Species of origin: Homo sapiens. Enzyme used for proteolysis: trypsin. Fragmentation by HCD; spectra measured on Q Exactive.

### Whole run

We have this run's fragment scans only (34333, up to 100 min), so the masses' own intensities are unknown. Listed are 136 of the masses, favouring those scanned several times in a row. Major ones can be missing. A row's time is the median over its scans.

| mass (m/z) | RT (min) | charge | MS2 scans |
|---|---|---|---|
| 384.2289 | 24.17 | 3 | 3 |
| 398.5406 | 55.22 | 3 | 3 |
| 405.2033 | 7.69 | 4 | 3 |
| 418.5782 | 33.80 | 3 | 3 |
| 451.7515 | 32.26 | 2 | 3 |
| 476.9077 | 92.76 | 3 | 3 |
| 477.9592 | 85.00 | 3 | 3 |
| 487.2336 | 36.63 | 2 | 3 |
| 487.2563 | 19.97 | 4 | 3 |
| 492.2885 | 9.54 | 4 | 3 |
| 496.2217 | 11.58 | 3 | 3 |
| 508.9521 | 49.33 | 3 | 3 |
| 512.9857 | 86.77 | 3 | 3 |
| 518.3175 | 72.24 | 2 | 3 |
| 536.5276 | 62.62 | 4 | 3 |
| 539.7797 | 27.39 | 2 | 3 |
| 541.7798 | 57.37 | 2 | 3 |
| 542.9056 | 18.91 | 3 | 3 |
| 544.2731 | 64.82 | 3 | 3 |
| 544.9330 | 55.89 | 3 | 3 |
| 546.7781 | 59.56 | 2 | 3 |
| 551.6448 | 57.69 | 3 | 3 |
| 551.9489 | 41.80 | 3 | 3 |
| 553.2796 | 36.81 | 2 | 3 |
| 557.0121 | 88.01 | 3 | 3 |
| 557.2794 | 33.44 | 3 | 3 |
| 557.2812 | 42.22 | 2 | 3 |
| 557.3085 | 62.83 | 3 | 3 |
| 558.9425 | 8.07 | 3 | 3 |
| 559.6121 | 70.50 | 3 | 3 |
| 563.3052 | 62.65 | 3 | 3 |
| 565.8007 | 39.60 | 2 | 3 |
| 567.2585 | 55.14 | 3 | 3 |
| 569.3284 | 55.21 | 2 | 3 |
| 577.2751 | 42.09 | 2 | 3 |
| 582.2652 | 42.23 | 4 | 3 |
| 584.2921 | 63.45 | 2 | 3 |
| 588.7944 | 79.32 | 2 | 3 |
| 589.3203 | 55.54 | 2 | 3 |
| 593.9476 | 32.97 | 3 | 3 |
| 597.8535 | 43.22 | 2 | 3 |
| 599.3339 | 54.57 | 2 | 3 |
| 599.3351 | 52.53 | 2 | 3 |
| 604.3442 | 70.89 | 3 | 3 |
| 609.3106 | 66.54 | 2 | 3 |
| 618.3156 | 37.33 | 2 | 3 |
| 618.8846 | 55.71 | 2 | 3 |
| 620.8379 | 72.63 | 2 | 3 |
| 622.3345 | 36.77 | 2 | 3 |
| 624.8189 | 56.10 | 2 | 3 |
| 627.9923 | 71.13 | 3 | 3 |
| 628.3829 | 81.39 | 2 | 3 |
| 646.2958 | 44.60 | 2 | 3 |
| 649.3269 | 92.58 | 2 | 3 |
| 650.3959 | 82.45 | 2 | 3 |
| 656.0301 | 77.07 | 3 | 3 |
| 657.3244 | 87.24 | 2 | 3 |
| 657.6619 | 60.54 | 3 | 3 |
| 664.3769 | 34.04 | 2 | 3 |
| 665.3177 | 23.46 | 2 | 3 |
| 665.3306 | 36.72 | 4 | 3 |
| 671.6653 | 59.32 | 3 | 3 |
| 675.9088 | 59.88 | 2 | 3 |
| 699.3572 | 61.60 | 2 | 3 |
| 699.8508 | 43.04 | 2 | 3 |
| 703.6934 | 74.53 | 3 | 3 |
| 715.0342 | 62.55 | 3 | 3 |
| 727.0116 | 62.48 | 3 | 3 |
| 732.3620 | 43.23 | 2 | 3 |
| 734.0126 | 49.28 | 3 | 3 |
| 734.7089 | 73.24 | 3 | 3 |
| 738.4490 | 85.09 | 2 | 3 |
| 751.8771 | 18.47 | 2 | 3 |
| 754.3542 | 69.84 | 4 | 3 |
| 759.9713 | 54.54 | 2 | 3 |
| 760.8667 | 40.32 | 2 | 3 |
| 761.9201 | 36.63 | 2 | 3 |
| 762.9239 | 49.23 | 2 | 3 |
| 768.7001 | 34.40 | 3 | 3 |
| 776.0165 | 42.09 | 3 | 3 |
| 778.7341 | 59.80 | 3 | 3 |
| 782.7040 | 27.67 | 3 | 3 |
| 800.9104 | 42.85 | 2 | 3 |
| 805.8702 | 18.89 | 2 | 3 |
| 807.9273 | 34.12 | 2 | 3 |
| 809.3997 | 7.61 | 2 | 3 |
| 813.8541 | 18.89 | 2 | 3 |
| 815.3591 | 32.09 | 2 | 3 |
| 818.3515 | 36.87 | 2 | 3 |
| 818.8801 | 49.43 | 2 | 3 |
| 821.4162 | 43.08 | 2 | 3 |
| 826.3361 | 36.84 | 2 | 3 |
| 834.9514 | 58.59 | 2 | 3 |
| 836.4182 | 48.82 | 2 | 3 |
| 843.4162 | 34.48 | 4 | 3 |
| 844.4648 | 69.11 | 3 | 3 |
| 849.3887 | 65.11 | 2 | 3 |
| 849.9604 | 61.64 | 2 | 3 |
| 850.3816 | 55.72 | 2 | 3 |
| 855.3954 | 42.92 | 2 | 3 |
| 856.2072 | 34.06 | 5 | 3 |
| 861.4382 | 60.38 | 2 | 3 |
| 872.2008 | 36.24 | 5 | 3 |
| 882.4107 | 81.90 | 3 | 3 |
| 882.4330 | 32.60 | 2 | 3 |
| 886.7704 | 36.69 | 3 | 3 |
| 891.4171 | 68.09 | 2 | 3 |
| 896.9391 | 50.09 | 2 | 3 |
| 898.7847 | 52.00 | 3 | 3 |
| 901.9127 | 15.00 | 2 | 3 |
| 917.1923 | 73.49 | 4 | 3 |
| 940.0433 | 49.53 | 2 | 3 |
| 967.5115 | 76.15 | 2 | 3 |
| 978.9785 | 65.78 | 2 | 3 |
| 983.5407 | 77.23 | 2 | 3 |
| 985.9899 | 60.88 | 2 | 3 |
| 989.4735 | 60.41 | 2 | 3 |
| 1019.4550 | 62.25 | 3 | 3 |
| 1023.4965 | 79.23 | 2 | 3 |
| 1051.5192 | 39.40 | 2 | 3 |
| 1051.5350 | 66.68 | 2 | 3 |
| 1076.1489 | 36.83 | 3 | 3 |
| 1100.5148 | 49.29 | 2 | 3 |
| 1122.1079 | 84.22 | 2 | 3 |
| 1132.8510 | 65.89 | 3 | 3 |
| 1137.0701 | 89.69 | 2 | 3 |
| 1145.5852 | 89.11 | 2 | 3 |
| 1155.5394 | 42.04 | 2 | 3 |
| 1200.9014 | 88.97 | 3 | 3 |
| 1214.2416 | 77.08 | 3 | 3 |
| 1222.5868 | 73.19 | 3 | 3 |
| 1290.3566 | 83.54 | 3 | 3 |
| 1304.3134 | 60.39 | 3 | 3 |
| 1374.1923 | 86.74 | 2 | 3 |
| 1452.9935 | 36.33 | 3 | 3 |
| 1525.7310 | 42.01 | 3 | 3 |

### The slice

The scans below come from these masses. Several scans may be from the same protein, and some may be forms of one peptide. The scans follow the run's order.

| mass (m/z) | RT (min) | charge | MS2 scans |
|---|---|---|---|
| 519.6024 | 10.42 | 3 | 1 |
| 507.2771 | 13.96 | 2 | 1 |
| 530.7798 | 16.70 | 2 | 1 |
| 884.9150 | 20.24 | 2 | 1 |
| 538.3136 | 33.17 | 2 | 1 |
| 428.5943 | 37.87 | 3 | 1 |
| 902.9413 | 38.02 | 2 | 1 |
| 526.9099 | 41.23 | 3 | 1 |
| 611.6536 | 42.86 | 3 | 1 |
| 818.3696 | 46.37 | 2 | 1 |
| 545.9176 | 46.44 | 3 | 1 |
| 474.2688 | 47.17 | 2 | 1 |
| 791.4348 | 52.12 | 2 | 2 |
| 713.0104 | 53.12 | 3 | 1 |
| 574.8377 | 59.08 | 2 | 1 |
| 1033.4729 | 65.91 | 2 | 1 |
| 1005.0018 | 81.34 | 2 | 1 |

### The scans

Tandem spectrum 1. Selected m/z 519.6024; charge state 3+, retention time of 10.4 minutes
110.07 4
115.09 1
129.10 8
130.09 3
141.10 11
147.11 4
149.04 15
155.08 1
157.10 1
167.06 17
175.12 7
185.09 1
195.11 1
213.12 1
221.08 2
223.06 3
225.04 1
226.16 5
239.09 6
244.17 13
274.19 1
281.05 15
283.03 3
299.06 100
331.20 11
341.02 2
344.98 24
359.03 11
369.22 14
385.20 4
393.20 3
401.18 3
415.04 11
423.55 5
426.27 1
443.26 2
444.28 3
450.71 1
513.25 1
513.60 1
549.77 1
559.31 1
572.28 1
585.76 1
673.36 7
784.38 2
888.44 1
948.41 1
Proposed peptides: {"[+57.0215]-KKEEPSQNDISPK": "very low", "KK[+57.0215]EEPSQNDISPK": "very low"}
The doubt is over which residue is modified.
From: Nucleolar RNA helicase 2 (DDX21, Q9NR30), if the peptide is right
Peak identities, assuming the first:
129.10 → y1-H2O
130.09 → y1-NH3
147.11 → y1
157.10 → y3-H2O++
226.16 → y2-H2O
244.17 → y2
331.20 → y3
426.27 → y4-H2O
443.26 → b3
444.28 → y4
513.60 → precursor-H2O+++
559.31 → y5
673.36 → y6
784.38 → y7-NH3
888.44 → y8

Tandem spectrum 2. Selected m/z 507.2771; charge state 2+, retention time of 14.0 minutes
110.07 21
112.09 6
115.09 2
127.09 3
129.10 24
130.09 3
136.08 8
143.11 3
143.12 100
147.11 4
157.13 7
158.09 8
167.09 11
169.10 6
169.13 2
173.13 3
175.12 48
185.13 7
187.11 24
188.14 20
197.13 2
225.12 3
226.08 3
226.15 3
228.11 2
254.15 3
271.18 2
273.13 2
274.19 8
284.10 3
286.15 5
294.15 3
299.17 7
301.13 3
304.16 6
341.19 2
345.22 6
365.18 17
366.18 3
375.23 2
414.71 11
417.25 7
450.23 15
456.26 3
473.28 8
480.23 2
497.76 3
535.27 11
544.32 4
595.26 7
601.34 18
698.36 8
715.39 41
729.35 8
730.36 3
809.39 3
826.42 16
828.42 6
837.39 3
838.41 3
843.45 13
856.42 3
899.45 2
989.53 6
Proposed peptides: {"[+57.0215]-IQNGAQGIR": "high"}
From: Heterogeneous nuclear ribonucleoprotein H (HNRNPH1, P31943)
Peak identities:
112.09 → immonium R-NH3
143.12 → a1
158.09 → y1-NH3
175.12 → y1
271.18 → a2
299.17 → b2
345.22 → y3
456.26 → y4-NH3
473.28 → y4
544.32 → y5
601.34 → y6
698.36 → y7-NH3
715.39 → y7
826.42 → y8-NH3
843.45 → y8

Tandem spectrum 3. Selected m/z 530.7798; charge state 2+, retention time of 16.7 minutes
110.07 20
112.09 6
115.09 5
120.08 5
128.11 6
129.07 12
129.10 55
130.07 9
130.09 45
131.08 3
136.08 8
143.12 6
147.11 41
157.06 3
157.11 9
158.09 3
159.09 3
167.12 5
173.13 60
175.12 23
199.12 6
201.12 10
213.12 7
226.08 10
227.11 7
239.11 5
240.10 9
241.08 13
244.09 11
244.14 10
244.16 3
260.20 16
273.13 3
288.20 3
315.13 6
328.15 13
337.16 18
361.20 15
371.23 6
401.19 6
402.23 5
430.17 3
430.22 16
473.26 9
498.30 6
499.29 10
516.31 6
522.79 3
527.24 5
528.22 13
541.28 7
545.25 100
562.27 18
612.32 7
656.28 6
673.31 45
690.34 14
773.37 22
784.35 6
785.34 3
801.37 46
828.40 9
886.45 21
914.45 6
Proposed peptides: {"RSWDQQIK": "very high"}
From: Histone RNA hairpin-binding protein (SLBP, Q14493)
Peak identities:
112.09 → immonium R-NH3
129.10 → y1-H2O
130.09 → y1-NH3
147.11 → y1
159.09 → immonium W
227.11 → b2-NH3
244.09 → internal DQ
244.14 → b2
260.20 → y2
273.13 → b4++
328.15 → b5-H2O++
337.16 → b5++
371.23 → y3-NH3
401.19 → b6++
402.23 → a3
430.22 → b3
498.30 → y4-H2O
499.29 → y4-NH3
516.31 → y4
527.24 → b4-H2O
528.22 → b4-NH3
545.25 → b4
656.28 → b5-NH3
673.31 → b5
773.37 → a6
784.35 → b6-NH3
801.37 → b6
886.45 → a7
914.45 → b7

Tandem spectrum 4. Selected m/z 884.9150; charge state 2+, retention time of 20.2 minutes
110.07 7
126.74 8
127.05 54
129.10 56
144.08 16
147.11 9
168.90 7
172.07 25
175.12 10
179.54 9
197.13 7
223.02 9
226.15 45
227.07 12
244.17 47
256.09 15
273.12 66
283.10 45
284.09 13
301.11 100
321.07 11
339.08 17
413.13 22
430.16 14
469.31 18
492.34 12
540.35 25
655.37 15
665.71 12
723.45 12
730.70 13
Proposed peptides: {"[+57.0215]-NEEPSEEEIDAPKPK": "moderate", "NE[+57.0215]EPSEEEIDAPKPK": "very low"}
The doubt is over which residue is modified.
From: Nucleolar RNA helicase 2 (DDX21, Q9NR30), if the peptide is right
Peak identities, assuming the first:
129.10 → y1-H2O
144.08 → a1
147.11 → y1
172.07 → b1
226.15 → y2-H2O
244.17 → y2
273.12 → a2
283.10 → b2-H2O
284.09 → b2-NH3
301.11 → b2
413.13 → b3-NH3
430.16 → b3
469.31 → y4
540.35 → y5
655.37 → y6

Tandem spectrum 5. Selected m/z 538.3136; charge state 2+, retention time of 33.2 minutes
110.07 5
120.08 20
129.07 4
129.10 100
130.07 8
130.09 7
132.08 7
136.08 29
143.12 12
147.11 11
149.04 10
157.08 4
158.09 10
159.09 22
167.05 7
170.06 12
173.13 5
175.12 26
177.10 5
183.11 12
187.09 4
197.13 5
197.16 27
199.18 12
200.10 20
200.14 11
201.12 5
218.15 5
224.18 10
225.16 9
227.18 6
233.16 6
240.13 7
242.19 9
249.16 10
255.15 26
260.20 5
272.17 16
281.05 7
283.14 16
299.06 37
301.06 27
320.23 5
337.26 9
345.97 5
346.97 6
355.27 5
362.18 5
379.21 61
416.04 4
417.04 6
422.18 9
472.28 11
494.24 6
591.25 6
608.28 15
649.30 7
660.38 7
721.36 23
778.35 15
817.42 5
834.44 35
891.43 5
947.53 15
Proposed peptides: {"KLLINDFGR": "high"}
From: Histone RNA hairpin-binding protein (SLBP, Q14493)
Peak identities:
120.08 → immonium F
158.09 → y1-NH3
175.12 → y1
224.18 → b2-H2O
225.16 → b2-NH3
242.19 → b2
337.26 → b3-H2O
355.27 → b3
362.18 → y3-NH3
379.21 → y3
494.24 → y4
591.25 → y5-NH3
608.28 → y5
721.36 → y6
817.42 → y7-NH3
834.44 → y7
947.53 → y8
Another precursor seems to contribute: WLENISC[+57.0215]R, 2+, precursor 539.26. Ions: y3 422.18, y5 649.30, y6 778.35, y7 891.43

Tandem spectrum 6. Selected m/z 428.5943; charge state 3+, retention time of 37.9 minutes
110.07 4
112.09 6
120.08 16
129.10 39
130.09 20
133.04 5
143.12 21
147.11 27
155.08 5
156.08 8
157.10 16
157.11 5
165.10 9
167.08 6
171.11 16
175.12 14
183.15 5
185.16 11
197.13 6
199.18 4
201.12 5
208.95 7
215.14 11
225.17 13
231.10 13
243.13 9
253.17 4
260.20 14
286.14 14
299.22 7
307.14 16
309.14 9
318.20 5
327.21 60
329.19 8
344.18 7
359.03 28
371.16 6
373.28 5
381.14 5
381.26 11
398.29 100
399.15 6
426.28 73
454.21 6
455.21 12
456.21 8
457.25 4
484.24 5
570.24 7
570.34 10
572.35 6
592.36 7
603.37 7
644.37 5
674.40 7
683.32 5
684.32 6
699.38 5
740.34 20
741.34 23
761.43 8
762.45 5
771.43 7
Proposed peptides: {"RIGVPSATEIIK": "very high"}
From: Nucleolar RNA helicase 2 (DDX21, Q9NR30)
Peak identities:
112.09 → immonium R-NH3
129.10 → y1-H2O
130.09 → y1-NH3
147.11 → y1
253.17 → b2-NH3
260.20 → y2
299.22 → a3
327.21 → b3
329.19 → y6-NH3++
344.18 → internal TEI
373.28 → y3
398.29 → a4
426.28 → b4
592.36 → b6-H2O
603.37 → y5
674.40 → y6
761.43 → y7

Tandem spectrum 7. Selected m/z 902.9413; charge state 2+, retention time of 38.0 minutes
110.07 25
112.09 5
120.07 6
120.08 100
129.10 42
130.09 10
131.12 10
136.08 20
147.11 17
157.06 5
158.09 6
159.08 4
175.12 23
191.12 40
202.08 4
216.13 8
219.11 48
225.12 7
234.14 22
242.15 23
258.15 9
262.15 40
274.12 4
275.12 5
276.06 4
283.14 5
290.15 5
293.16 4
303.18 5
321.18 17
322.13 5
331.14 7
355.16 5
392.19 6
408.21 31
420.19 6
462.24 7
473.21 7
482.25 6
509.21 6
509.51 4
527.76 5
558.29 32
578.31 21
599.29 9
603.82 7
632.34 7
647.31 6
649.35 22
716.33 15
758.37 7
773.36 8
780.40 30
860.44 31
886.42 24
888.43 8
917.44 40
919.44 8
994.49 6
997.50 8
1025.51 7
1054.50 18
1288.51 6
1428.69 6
Proposed peptides: {"FAASGGFLHHMAGLSSSK": "very high"}
From: Polymerase delta-interacting protein 3 (POLDIP3, Q9BY77)
Peak identities:
110.07 → immonium H
120.08 → immonium F
129.10 → y1-H2O
130.09 → y1-NH3
147.11 → y1
159.08 → internal AS
191.12 → a2
202.08 → internal SGG
216.13 → y2-H2O
219.11 → b2
234.14 → y2
242.15 → internal AGL
258.15 → internal GLS
262.15 → a3
275.12 → internal HH
290.15 → b3
321.18 → y3
408.21 → y4
473.21 → b6-H2O
527.76 → y10++
578.31 → y6
649.35 → y7
758.37 → y15++
780.40 → y8
860.44 → a9
888.43 → b9
917.44 → y9
997.50 → a10
1025.51 → b10
1054.50 → y10
1428.69 → y14

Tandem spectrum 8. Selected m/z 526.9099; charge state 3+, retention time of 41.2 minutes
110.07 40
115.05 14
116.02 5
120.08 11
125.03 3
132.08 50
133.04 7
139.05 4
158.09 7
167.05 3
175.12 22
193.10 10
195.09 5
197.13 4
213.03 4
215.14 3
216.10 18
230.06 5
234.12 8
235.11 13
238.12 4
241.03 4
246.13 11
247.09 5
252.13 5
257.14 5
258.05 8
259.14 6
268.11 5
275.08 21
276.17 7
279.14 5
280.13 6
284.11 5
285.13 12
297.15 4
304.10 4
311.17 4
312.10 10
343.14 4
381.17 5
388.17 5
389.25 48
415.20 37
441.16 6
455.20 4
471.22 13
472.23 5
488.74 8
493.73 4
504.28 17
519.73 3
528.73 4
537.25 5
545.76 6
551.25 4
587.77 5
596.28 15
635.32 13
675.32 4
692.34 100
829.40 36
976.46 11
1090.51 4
Proposed peptides: {"NC[+57.0215]LTNFHGMDLTR": "very high"}
From: Small ribosomal subunit protein eS1 (RPS3A, P61247)
Peak identities:
110.07 → immonium H
120.08 → immonium F
133.04 → immonium C(cam)
158.09 → y1-NH3
175.12 → y1
195.09 → internal HG
197.13 → internal LT-H2O
215.14 → internal LT
216.10 → internal TN
247.09 → a2
257.14 → internal FH-CO
258.05 → b2-NH3
259.14 → y2-NH3
275.08 → b2
276.17 → y2
285.13 → internal FH
304.10 → internal GMD
388.17 → b3
389.25 → y3
415.20 → y7++
441.16 → internal HGMD
488.74 → y8++
504.28 → y4
537.25 → y9-NH3++
545.76 → y9++
587.77 → y10-NH3++
596.28 → y10++
635.32 → y5
675.32 → y6-NH3
692.34 → y6
829.40 → y7
976.46 → y8
1090.51 → y9

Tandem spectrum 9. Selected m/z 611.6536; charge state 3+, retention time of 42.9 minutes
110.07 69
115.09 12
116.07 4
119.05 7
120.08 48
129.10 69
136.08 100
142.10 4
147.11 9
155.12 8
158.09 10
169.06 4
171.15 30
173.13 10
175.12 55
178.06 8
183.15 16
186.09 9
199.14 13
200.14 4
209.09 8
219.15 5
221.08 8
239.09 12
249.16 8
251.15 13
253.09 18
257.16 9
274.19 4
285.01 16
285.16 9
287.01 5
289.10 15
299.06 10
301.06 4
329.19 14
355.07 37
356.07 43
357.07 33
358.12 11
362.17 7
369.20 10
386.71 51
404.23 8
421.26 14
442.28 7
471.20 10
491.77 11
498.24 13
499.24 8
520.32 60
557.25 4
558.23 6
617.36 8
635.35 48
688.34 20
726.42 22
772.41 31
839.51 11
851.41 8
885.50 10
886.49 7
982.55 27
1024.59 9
Proposed peptides: {"KAC[+57.0215]QSIYPLHDVFVR": "very high"}
From: Small ribosomal subunit protein eS1 (RPS3A, P61247)
Peak identities:
110.07 → immonium H
120.08 → immonium F
136.08 → immonium Y
158.09 → y1-NH3
175.12 → y1
200.14 → b2
251.15 → internal LH
253.09 → internal HD
257.16 → y2-NH3
274.19 → y2
289.10 → internal C[+57.0215]Q
362.17 → internal DVF
386.71 → y6++
404.23 → y3-NH3
421.26 → y3
471.20 → b4-NH3
491.77 → y8++
520.32 → y4
557.25 → b5-H2O
558.23 → b5-NH3
635.35 → y5
688.34 → b6
772.41 → y6
851.41 → b7
885.50 → y7
982.55 → y8

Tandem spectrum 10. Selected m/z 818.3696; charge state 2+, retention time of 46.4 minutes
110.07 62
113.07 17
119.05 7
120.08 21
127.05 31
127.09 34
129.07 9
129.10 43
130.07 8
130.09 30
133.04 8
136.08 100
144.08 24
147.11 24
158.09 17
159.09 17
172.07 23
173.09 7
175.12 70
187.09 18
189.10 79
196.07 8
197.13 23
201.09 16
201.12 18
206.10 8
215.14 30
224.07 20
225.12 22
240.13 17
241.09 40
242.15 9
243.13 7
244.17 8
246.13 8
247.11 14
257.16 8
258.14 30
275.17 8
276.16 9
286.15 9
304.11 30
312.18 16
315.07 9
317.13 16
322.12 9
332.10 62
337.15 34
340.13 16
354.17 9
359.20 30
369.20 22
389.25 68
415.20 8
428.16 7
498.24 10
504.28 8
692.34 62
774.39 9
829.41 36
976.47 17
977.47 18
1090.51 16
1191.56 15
Relative to scan 8, the neutral mass is about 57.02 Da heavier. Recurring here: scan 8's y2, y3, y4, y6, y7, y7++, y8 and y9. Moved by the same mass: scan 8's b2 to 332.10.
Proposed peptides: {"[+57.0215]-NC[+57.0215]LTNFHGMDLTR": "high"}
From: Small ribosomal subunit protein eS1 (RPS3A, P61247)
Peak identities:
110.07 → immonium H
120.08 → immonium F
133.04 → immonium C(cam)
144.08 → a1
158.09 → y1-NH3
172.07 → b1
175.12 → y1
276.16 → y2
304.11 → a2
315.07 → b2-NH3
332.10 → b2
389.25 → y3
415.20 → y7++
428.16 → b3-NH3
504.28 → y4
692.34 → y6
829.41 → y7
976.47 → y8
1090.51 → y9
1191.56 → y10

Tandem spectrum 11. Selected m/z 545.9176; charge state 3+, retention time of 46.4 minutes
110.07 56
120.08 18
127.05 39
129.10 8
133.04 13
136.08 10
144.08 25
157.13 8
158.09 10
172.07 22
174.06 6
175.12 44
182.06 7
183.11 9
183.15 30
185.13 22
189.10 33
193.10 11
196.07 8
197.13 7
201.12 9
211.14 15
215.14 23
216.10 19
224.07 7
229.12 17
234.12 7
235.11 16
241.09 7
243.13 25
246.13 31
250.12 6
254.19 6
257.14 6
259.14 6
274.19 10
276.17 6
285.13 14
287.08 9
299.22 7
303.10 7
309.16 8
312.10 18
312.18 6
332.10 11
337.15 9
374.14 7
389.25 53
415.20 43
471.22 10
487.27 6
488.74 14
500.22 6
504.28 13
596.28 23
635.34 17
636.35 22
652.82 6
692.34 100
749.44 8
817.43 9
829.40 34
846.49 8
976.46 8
Same neutral mass as scan 10, in a different charge state and at about the same time. The peaks in common include scan 10's y1, y2, y3, y4, y6, y7, y7++ and y8.
Proposed peptides: {"[+57.0215]-NC[+57.0215]LTNFHGMDLTR": "high"}
From: Small ribosomal subunit protein eS1 (RPS3A, P61247)
Peak identities:
110.07 → immonium H
120.08 → immonium F
133.04 → immonium C(cam)
144.08 → a1
158.09 → y1-NH3
172.07 → b1
175.12 → y1
197.13 → internal LT-H2O
201.12 → internal DL-CO
215.14 → internal LT
216.10 → internal TN
229.12 → internal DL
257.14 → internal FH-CO
259.14 → y2-NH3
276.17 → y2
285.13 → internal FH
309.16 → y5-H2O++
332.10 → b2
389.25 → y3
415.20 → y7++
488.74 → y8++
500.22 → internal TNFH
504.28 → y4
596.28 → y10++
652.82 → y11++
692.34 → y6
829.40 → y7
976.46 → y8

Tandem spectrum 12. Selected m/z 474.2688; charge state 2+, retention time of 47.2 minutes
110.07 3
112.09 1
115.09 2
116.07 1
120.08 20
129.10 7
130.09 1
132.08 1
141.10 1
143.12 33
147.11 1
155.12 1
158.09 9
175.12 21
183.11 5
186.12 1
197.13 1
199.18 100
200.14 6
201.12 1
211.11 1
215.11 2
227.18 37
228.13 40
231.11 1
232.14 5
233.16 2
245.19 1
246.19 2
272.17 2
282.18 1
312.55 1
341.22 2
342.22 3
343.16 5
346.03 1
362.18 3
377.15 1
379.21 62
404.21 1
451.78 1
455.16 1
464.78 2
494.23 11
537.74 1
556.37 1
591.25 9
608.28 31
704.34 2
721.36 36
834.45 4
Against scan 5, the neutral mass is about 128.09 Da lighter. Shared peaks include that scan's y1, y3, y4, y5, y6 and y7. Shifted by that mass: that scan's b3 to 227.18 (b2 here).
Proposed peptides: {"LLINDFGR": "very high"}
From: Histone RNA hairpin-binding protein (SLBP, Q14493)
Peak identities:
112.09 → immonium R-NH3
120.08 → immonium F
158.09 → y1-NH3
175.12 → y1
199.18 → a2
200.14 → internal IN-CO
215.11 → y2-NH3
227.18 → b2
228.13 → internal IN
232.14 → y2
341.22 → internal LIN
343.16 → internal IND
362.18 → y3-NH3
377.15 → internal NDF
379.21 → y3
494.23 → y4
591.25 → y5-NH3
608.28 → y5
704.34 → y6-NH3
721.36 → y6
834.45 → y7

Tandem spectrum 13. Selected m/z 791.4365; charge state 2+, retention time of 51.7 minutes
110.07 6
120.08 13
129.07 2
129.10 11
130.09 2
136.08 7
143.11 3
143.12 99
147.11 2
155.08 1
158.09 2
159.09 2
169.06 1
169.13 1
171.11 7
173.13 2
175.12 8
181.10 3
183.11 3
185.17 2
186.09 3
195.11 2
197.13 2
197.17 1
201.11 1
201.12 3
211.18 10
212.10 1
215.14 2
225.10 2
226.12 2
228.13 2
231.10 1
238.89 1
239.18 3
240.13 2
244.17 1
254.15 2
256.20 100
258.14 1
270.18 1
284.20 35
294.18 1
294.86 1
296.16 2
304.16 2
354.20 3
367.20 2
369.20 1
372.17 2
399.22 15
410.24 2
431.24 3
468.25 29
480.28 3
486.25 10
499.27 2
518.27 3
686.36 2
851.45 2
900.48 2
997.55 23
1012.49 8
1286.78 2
Proposed peptides: {"[+57.0215]-LLDSVPPTAISHFK": "high"}
From: Nucleolar RNA helicase 2 (DDX21, Q9NR30)
Peak identities:
110.07 → immonium H
120.08 → immonium F
129.10 → y1-H2O
130.09 → y1-NH3
143.12 → a1
147.11 → y1
169.13 → internal VP-CO
171.11 → b1
173.13 → internal IS-CO
183.11 → internal IS-H2O
195.11 → internal PP
197.13 → internal VP
201.12 → internal IS
225.10 → internal SH
256.20 → a2
284.20 → b2
294.18 → y2
296.16 → internal PPT
367.20 → internal PPTA
372.17 → internal SHF
399.22 → b3
431.24 → y3
468.25 → b4-H2O
480.28 → internal PPTAI
486.25 → b4
499.27 → y9++
518.27 → y4
997.55 → y9

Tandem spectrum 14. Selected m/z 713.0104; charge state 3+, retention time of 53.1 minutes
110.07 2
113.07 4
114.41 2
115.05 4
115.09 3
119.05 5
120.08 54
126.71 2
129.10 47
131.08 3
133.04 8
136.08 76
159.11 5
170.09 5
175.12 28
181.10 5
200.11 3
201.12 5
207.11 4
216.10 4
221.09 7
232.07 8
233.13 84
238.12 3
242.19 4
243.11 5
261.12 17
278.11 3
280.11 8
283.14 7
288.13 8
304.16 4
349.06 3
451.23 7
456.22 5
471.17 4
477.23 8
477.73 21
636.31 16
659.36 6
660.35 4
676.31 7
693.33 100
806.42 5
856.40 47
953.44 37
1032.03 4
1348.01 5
Proposed peptides: {"KLSVAC[+57.0215]FYGGTPYGGQFER": "very high"}
From: Nucleolar RNA helicase 2 (DDX21, Q9NR30)
Peak identities:
115.05 → internal GG
120.08 → immonium F
133.04 → immonium C(cam)
136.08 → immonium Y
175.12 → y1
201.12 → internal LS
216.10 → internal GGT
221.09 → internal YG
232.07 → internal AC[+57.0215]
233.13 → internal PY-CO
242.19 → b2
243.11 → internal GGQ
261.12 → internal PY
304.16 → y2
451.23 → y3
471.17 → internal C[+57.0215]FY
477.23 → y8++
636.31 → y5
659.36 → b6
676.31 → y6-NH3
693.33 → y6
806.42 → b7
856.40 → y7
953.44 → y8

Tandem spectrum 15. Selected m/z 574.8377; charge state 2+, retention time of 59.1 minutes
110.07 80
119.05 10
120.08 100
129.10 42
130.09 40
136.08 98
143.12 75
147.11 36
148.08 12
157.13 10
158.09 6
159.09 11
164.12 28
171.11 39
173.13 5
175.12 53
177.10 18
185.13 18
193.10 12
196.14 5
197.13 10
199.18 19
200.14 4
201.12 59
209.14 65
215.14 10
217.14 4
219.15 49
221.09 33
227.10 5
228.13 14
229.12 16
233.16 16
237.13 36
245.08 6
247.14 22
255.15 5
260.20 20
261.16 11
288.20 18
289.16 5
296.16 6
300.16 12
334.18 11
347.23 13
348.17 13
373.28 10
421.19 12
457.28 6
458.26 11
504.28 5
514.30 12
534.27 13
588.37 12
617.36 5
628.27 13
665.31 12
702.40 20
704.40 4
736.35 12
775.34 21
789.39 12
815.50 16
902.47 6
Proposed peptides: {"YGIINLQSLK": "very high"}
From: DDB1- and CUL4-associated factor 4 (DCAF4, Q8WV16)
Peak identities:
129.10 → y1-H2O
130.09 → y1-NH3
136.08 → immonium Y
147.11 → y1
193.10 → a2
221.09 → b2
260.20 → y2
334.18 → b3
347.23 → y3
457.28 → y4-H2O
458.26 → y4-NH3
588.37 → y5
815.50 → y7

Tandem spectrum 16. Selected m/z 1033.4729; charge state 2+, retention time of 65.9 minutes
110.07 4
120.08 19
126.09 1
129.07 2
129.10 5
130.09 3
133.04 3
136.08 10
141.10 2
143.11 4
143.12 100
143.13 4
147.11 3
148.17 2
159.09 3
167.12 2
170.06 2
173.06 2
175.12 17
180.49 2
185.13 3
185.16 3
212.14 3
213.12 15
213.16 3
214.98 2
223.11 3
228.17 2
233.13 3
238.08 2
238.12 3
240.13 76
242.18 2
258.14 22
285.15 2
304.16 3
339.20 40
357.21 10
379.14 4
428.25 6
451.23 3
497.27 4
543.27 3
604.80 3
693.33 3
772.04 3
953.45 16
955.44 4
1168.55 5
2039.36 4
Relative to scan 14, the neutral mass is about 71.08 Da lighter. The peaks in common include scan 14's y1, y2, y3, y6 and y8.
Proposed peptides: {"[+57.0215]-LSVAC[+57.0215]FYGGTPYGGQFER": "moderate"}
From: Nucleolar RNA helicase 2 (DDX21, Q9NR30), if the peptide is right
Peak identities:
120.08 → immonium F
133.04 → immonium C(cam)
136.08 → immonium Y
143.12 → a1
175.12 → y1
240.13 → b2-H2O
258.14 → b2
304.16 → y2
339.20 → b3-H2O
357.21 → b3
379.14 → internal AC[+57.0215]F
428.25 → b4
451.23 → y3
693.33 → y6
953.45 → y8
955.44 → b8

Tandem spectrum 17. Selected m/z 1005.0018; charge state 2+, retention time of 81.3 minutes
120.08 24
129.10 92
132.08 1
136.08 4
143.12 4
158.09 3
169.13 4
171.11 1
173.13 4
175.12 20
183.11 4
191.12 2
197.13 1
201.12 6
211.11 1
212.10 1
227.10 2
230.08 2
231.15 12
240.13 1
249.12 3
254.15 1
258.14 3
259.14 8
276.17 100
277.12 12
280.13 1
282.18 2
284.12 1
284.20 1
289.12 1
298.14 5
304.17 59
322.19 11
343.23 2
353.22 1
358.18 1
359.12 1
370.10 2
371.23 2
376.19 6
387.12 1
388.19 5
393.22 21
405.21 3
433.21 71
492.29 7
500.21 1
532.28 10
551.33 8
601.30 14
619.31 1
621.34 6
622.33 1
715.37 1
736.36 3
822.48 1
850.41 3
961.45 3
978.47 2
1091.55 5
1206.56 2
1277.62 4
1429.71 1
Proposed peptides: {"[+57.0215]-VFEVSLADLQNDEVAFR": "moderate"}
From: Small ribosomal subunit protein eS1 (RPS3A, P61247), if the peptide is right
Peak identities:
120.08 → immonium F
129.10 → a1
143.12 → internal VA-CO
158.09 → y1-NH3
171.11 → internal VA
173.13 → internal SL-CO
175.12 → y1
183.11 → internal SL-H2O
201.12 → internal SL
230.08 → internal ND
249.12 → internal FE-CO
276.17 → a2
277.12 → internal FE
304.17 → b2
322.19 → y2
359.12 → internal NDE
371.23 → internal VSLA
376.19 → internal FEV
393.22 → y3
405.21 → a3
433.21 → b3
492.29 → y4
532.28 → b4
601.30 → b5-H2O
619.31 → b5
621.34 → y5
736.36 → y6
850.41 → y7
961.45 → y8-NH3
978.47 → y8
1091.55 → y9
1277.62 → y11

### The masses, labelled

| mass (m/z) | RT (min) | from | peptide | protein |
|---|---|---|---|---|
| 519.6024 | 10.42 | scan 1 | [+57.0215]-KKEEPSQNDISPK (only a guess) | DDX21, if the peptide is right |
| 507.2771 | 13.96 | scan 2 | [+57.0215]-IQNGAQGIR | HNRNPH1 |
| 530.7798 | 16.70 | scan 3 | RSWDQQIK | SLBP |
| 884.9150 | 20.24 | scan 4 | [+57.0215]-NEEPSEEEIDAPKPK (uncertain) | DDX21, if the peptide is right |
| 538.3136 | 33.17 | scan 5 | KLLINDFGR | SLBP |
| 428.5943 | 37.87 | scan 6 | RIGVPSATEIIK | DDX21 |
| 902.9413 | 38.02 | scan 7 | FAASGGFLHHMAGLSSSK | POLDIP3 |
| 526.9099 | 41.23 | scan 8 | NC[+57.0215]LTNFHGMDLTR | RPS3A |
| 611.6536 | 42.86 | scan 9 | KAC[+57.0215]QSIYPLHDVFVR | RPS3A |
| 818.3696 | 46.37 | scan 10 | [+57.0215]-NC[+57.0215]LTNFHGMDLTR | RPS3A |
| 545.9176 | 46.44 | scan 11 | [+57.0215]-NC[+57.0215]LTNFHGMDLTR | RPS3A |
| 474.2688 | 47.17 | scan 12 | LLINDFGR | SLBP |
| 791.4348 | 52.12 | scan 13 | [+57.0215]-LLDSVPPTAISHFK | DDX21 |
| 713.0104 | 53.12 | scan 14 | KLSVAC[+57.0215]FYGGTPYGGQFER | DDX21 |
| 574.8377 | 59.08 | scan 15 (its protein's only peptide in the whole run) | YGIINLQSLK | DCAF4 (rests on one peptide) |
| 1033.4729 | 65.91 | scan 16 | [+57.0215]-LSVAC[+57.0215]FYGGTPYGGQFER (uncertain) | DDX21, if the peptide is right |
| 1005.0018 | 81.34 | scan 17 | [+57.0215]-VFEVSLADLQNDEVAFR (uncertain) | RPS3A, if the peptide is right |

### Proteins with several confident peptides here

- Scans 3, 5 and 12: 3 peptides of Histone RNA hairpin-binding protein (SLBP, Q14493). These scans cover residues 98-106 and 181-188 of its 270 residues.
- Scans 6, 13 and 14: 3 peptides of Nucleolar RNA helicase 2 (DDX21, Q9NR30). These scans cover residues 286-304, 562-573 and 582-595 of its 783 residues. Scans 1, 4 and 16 may belong here too.
- Scans 8, 9, 10 and 11: 2 peptides of Small ribosomal subunit protein eS1 (RPS3A, P61247). These scans cover residues 95-107 and 199-213 of its 264 residues. Scan 17 may belong here too.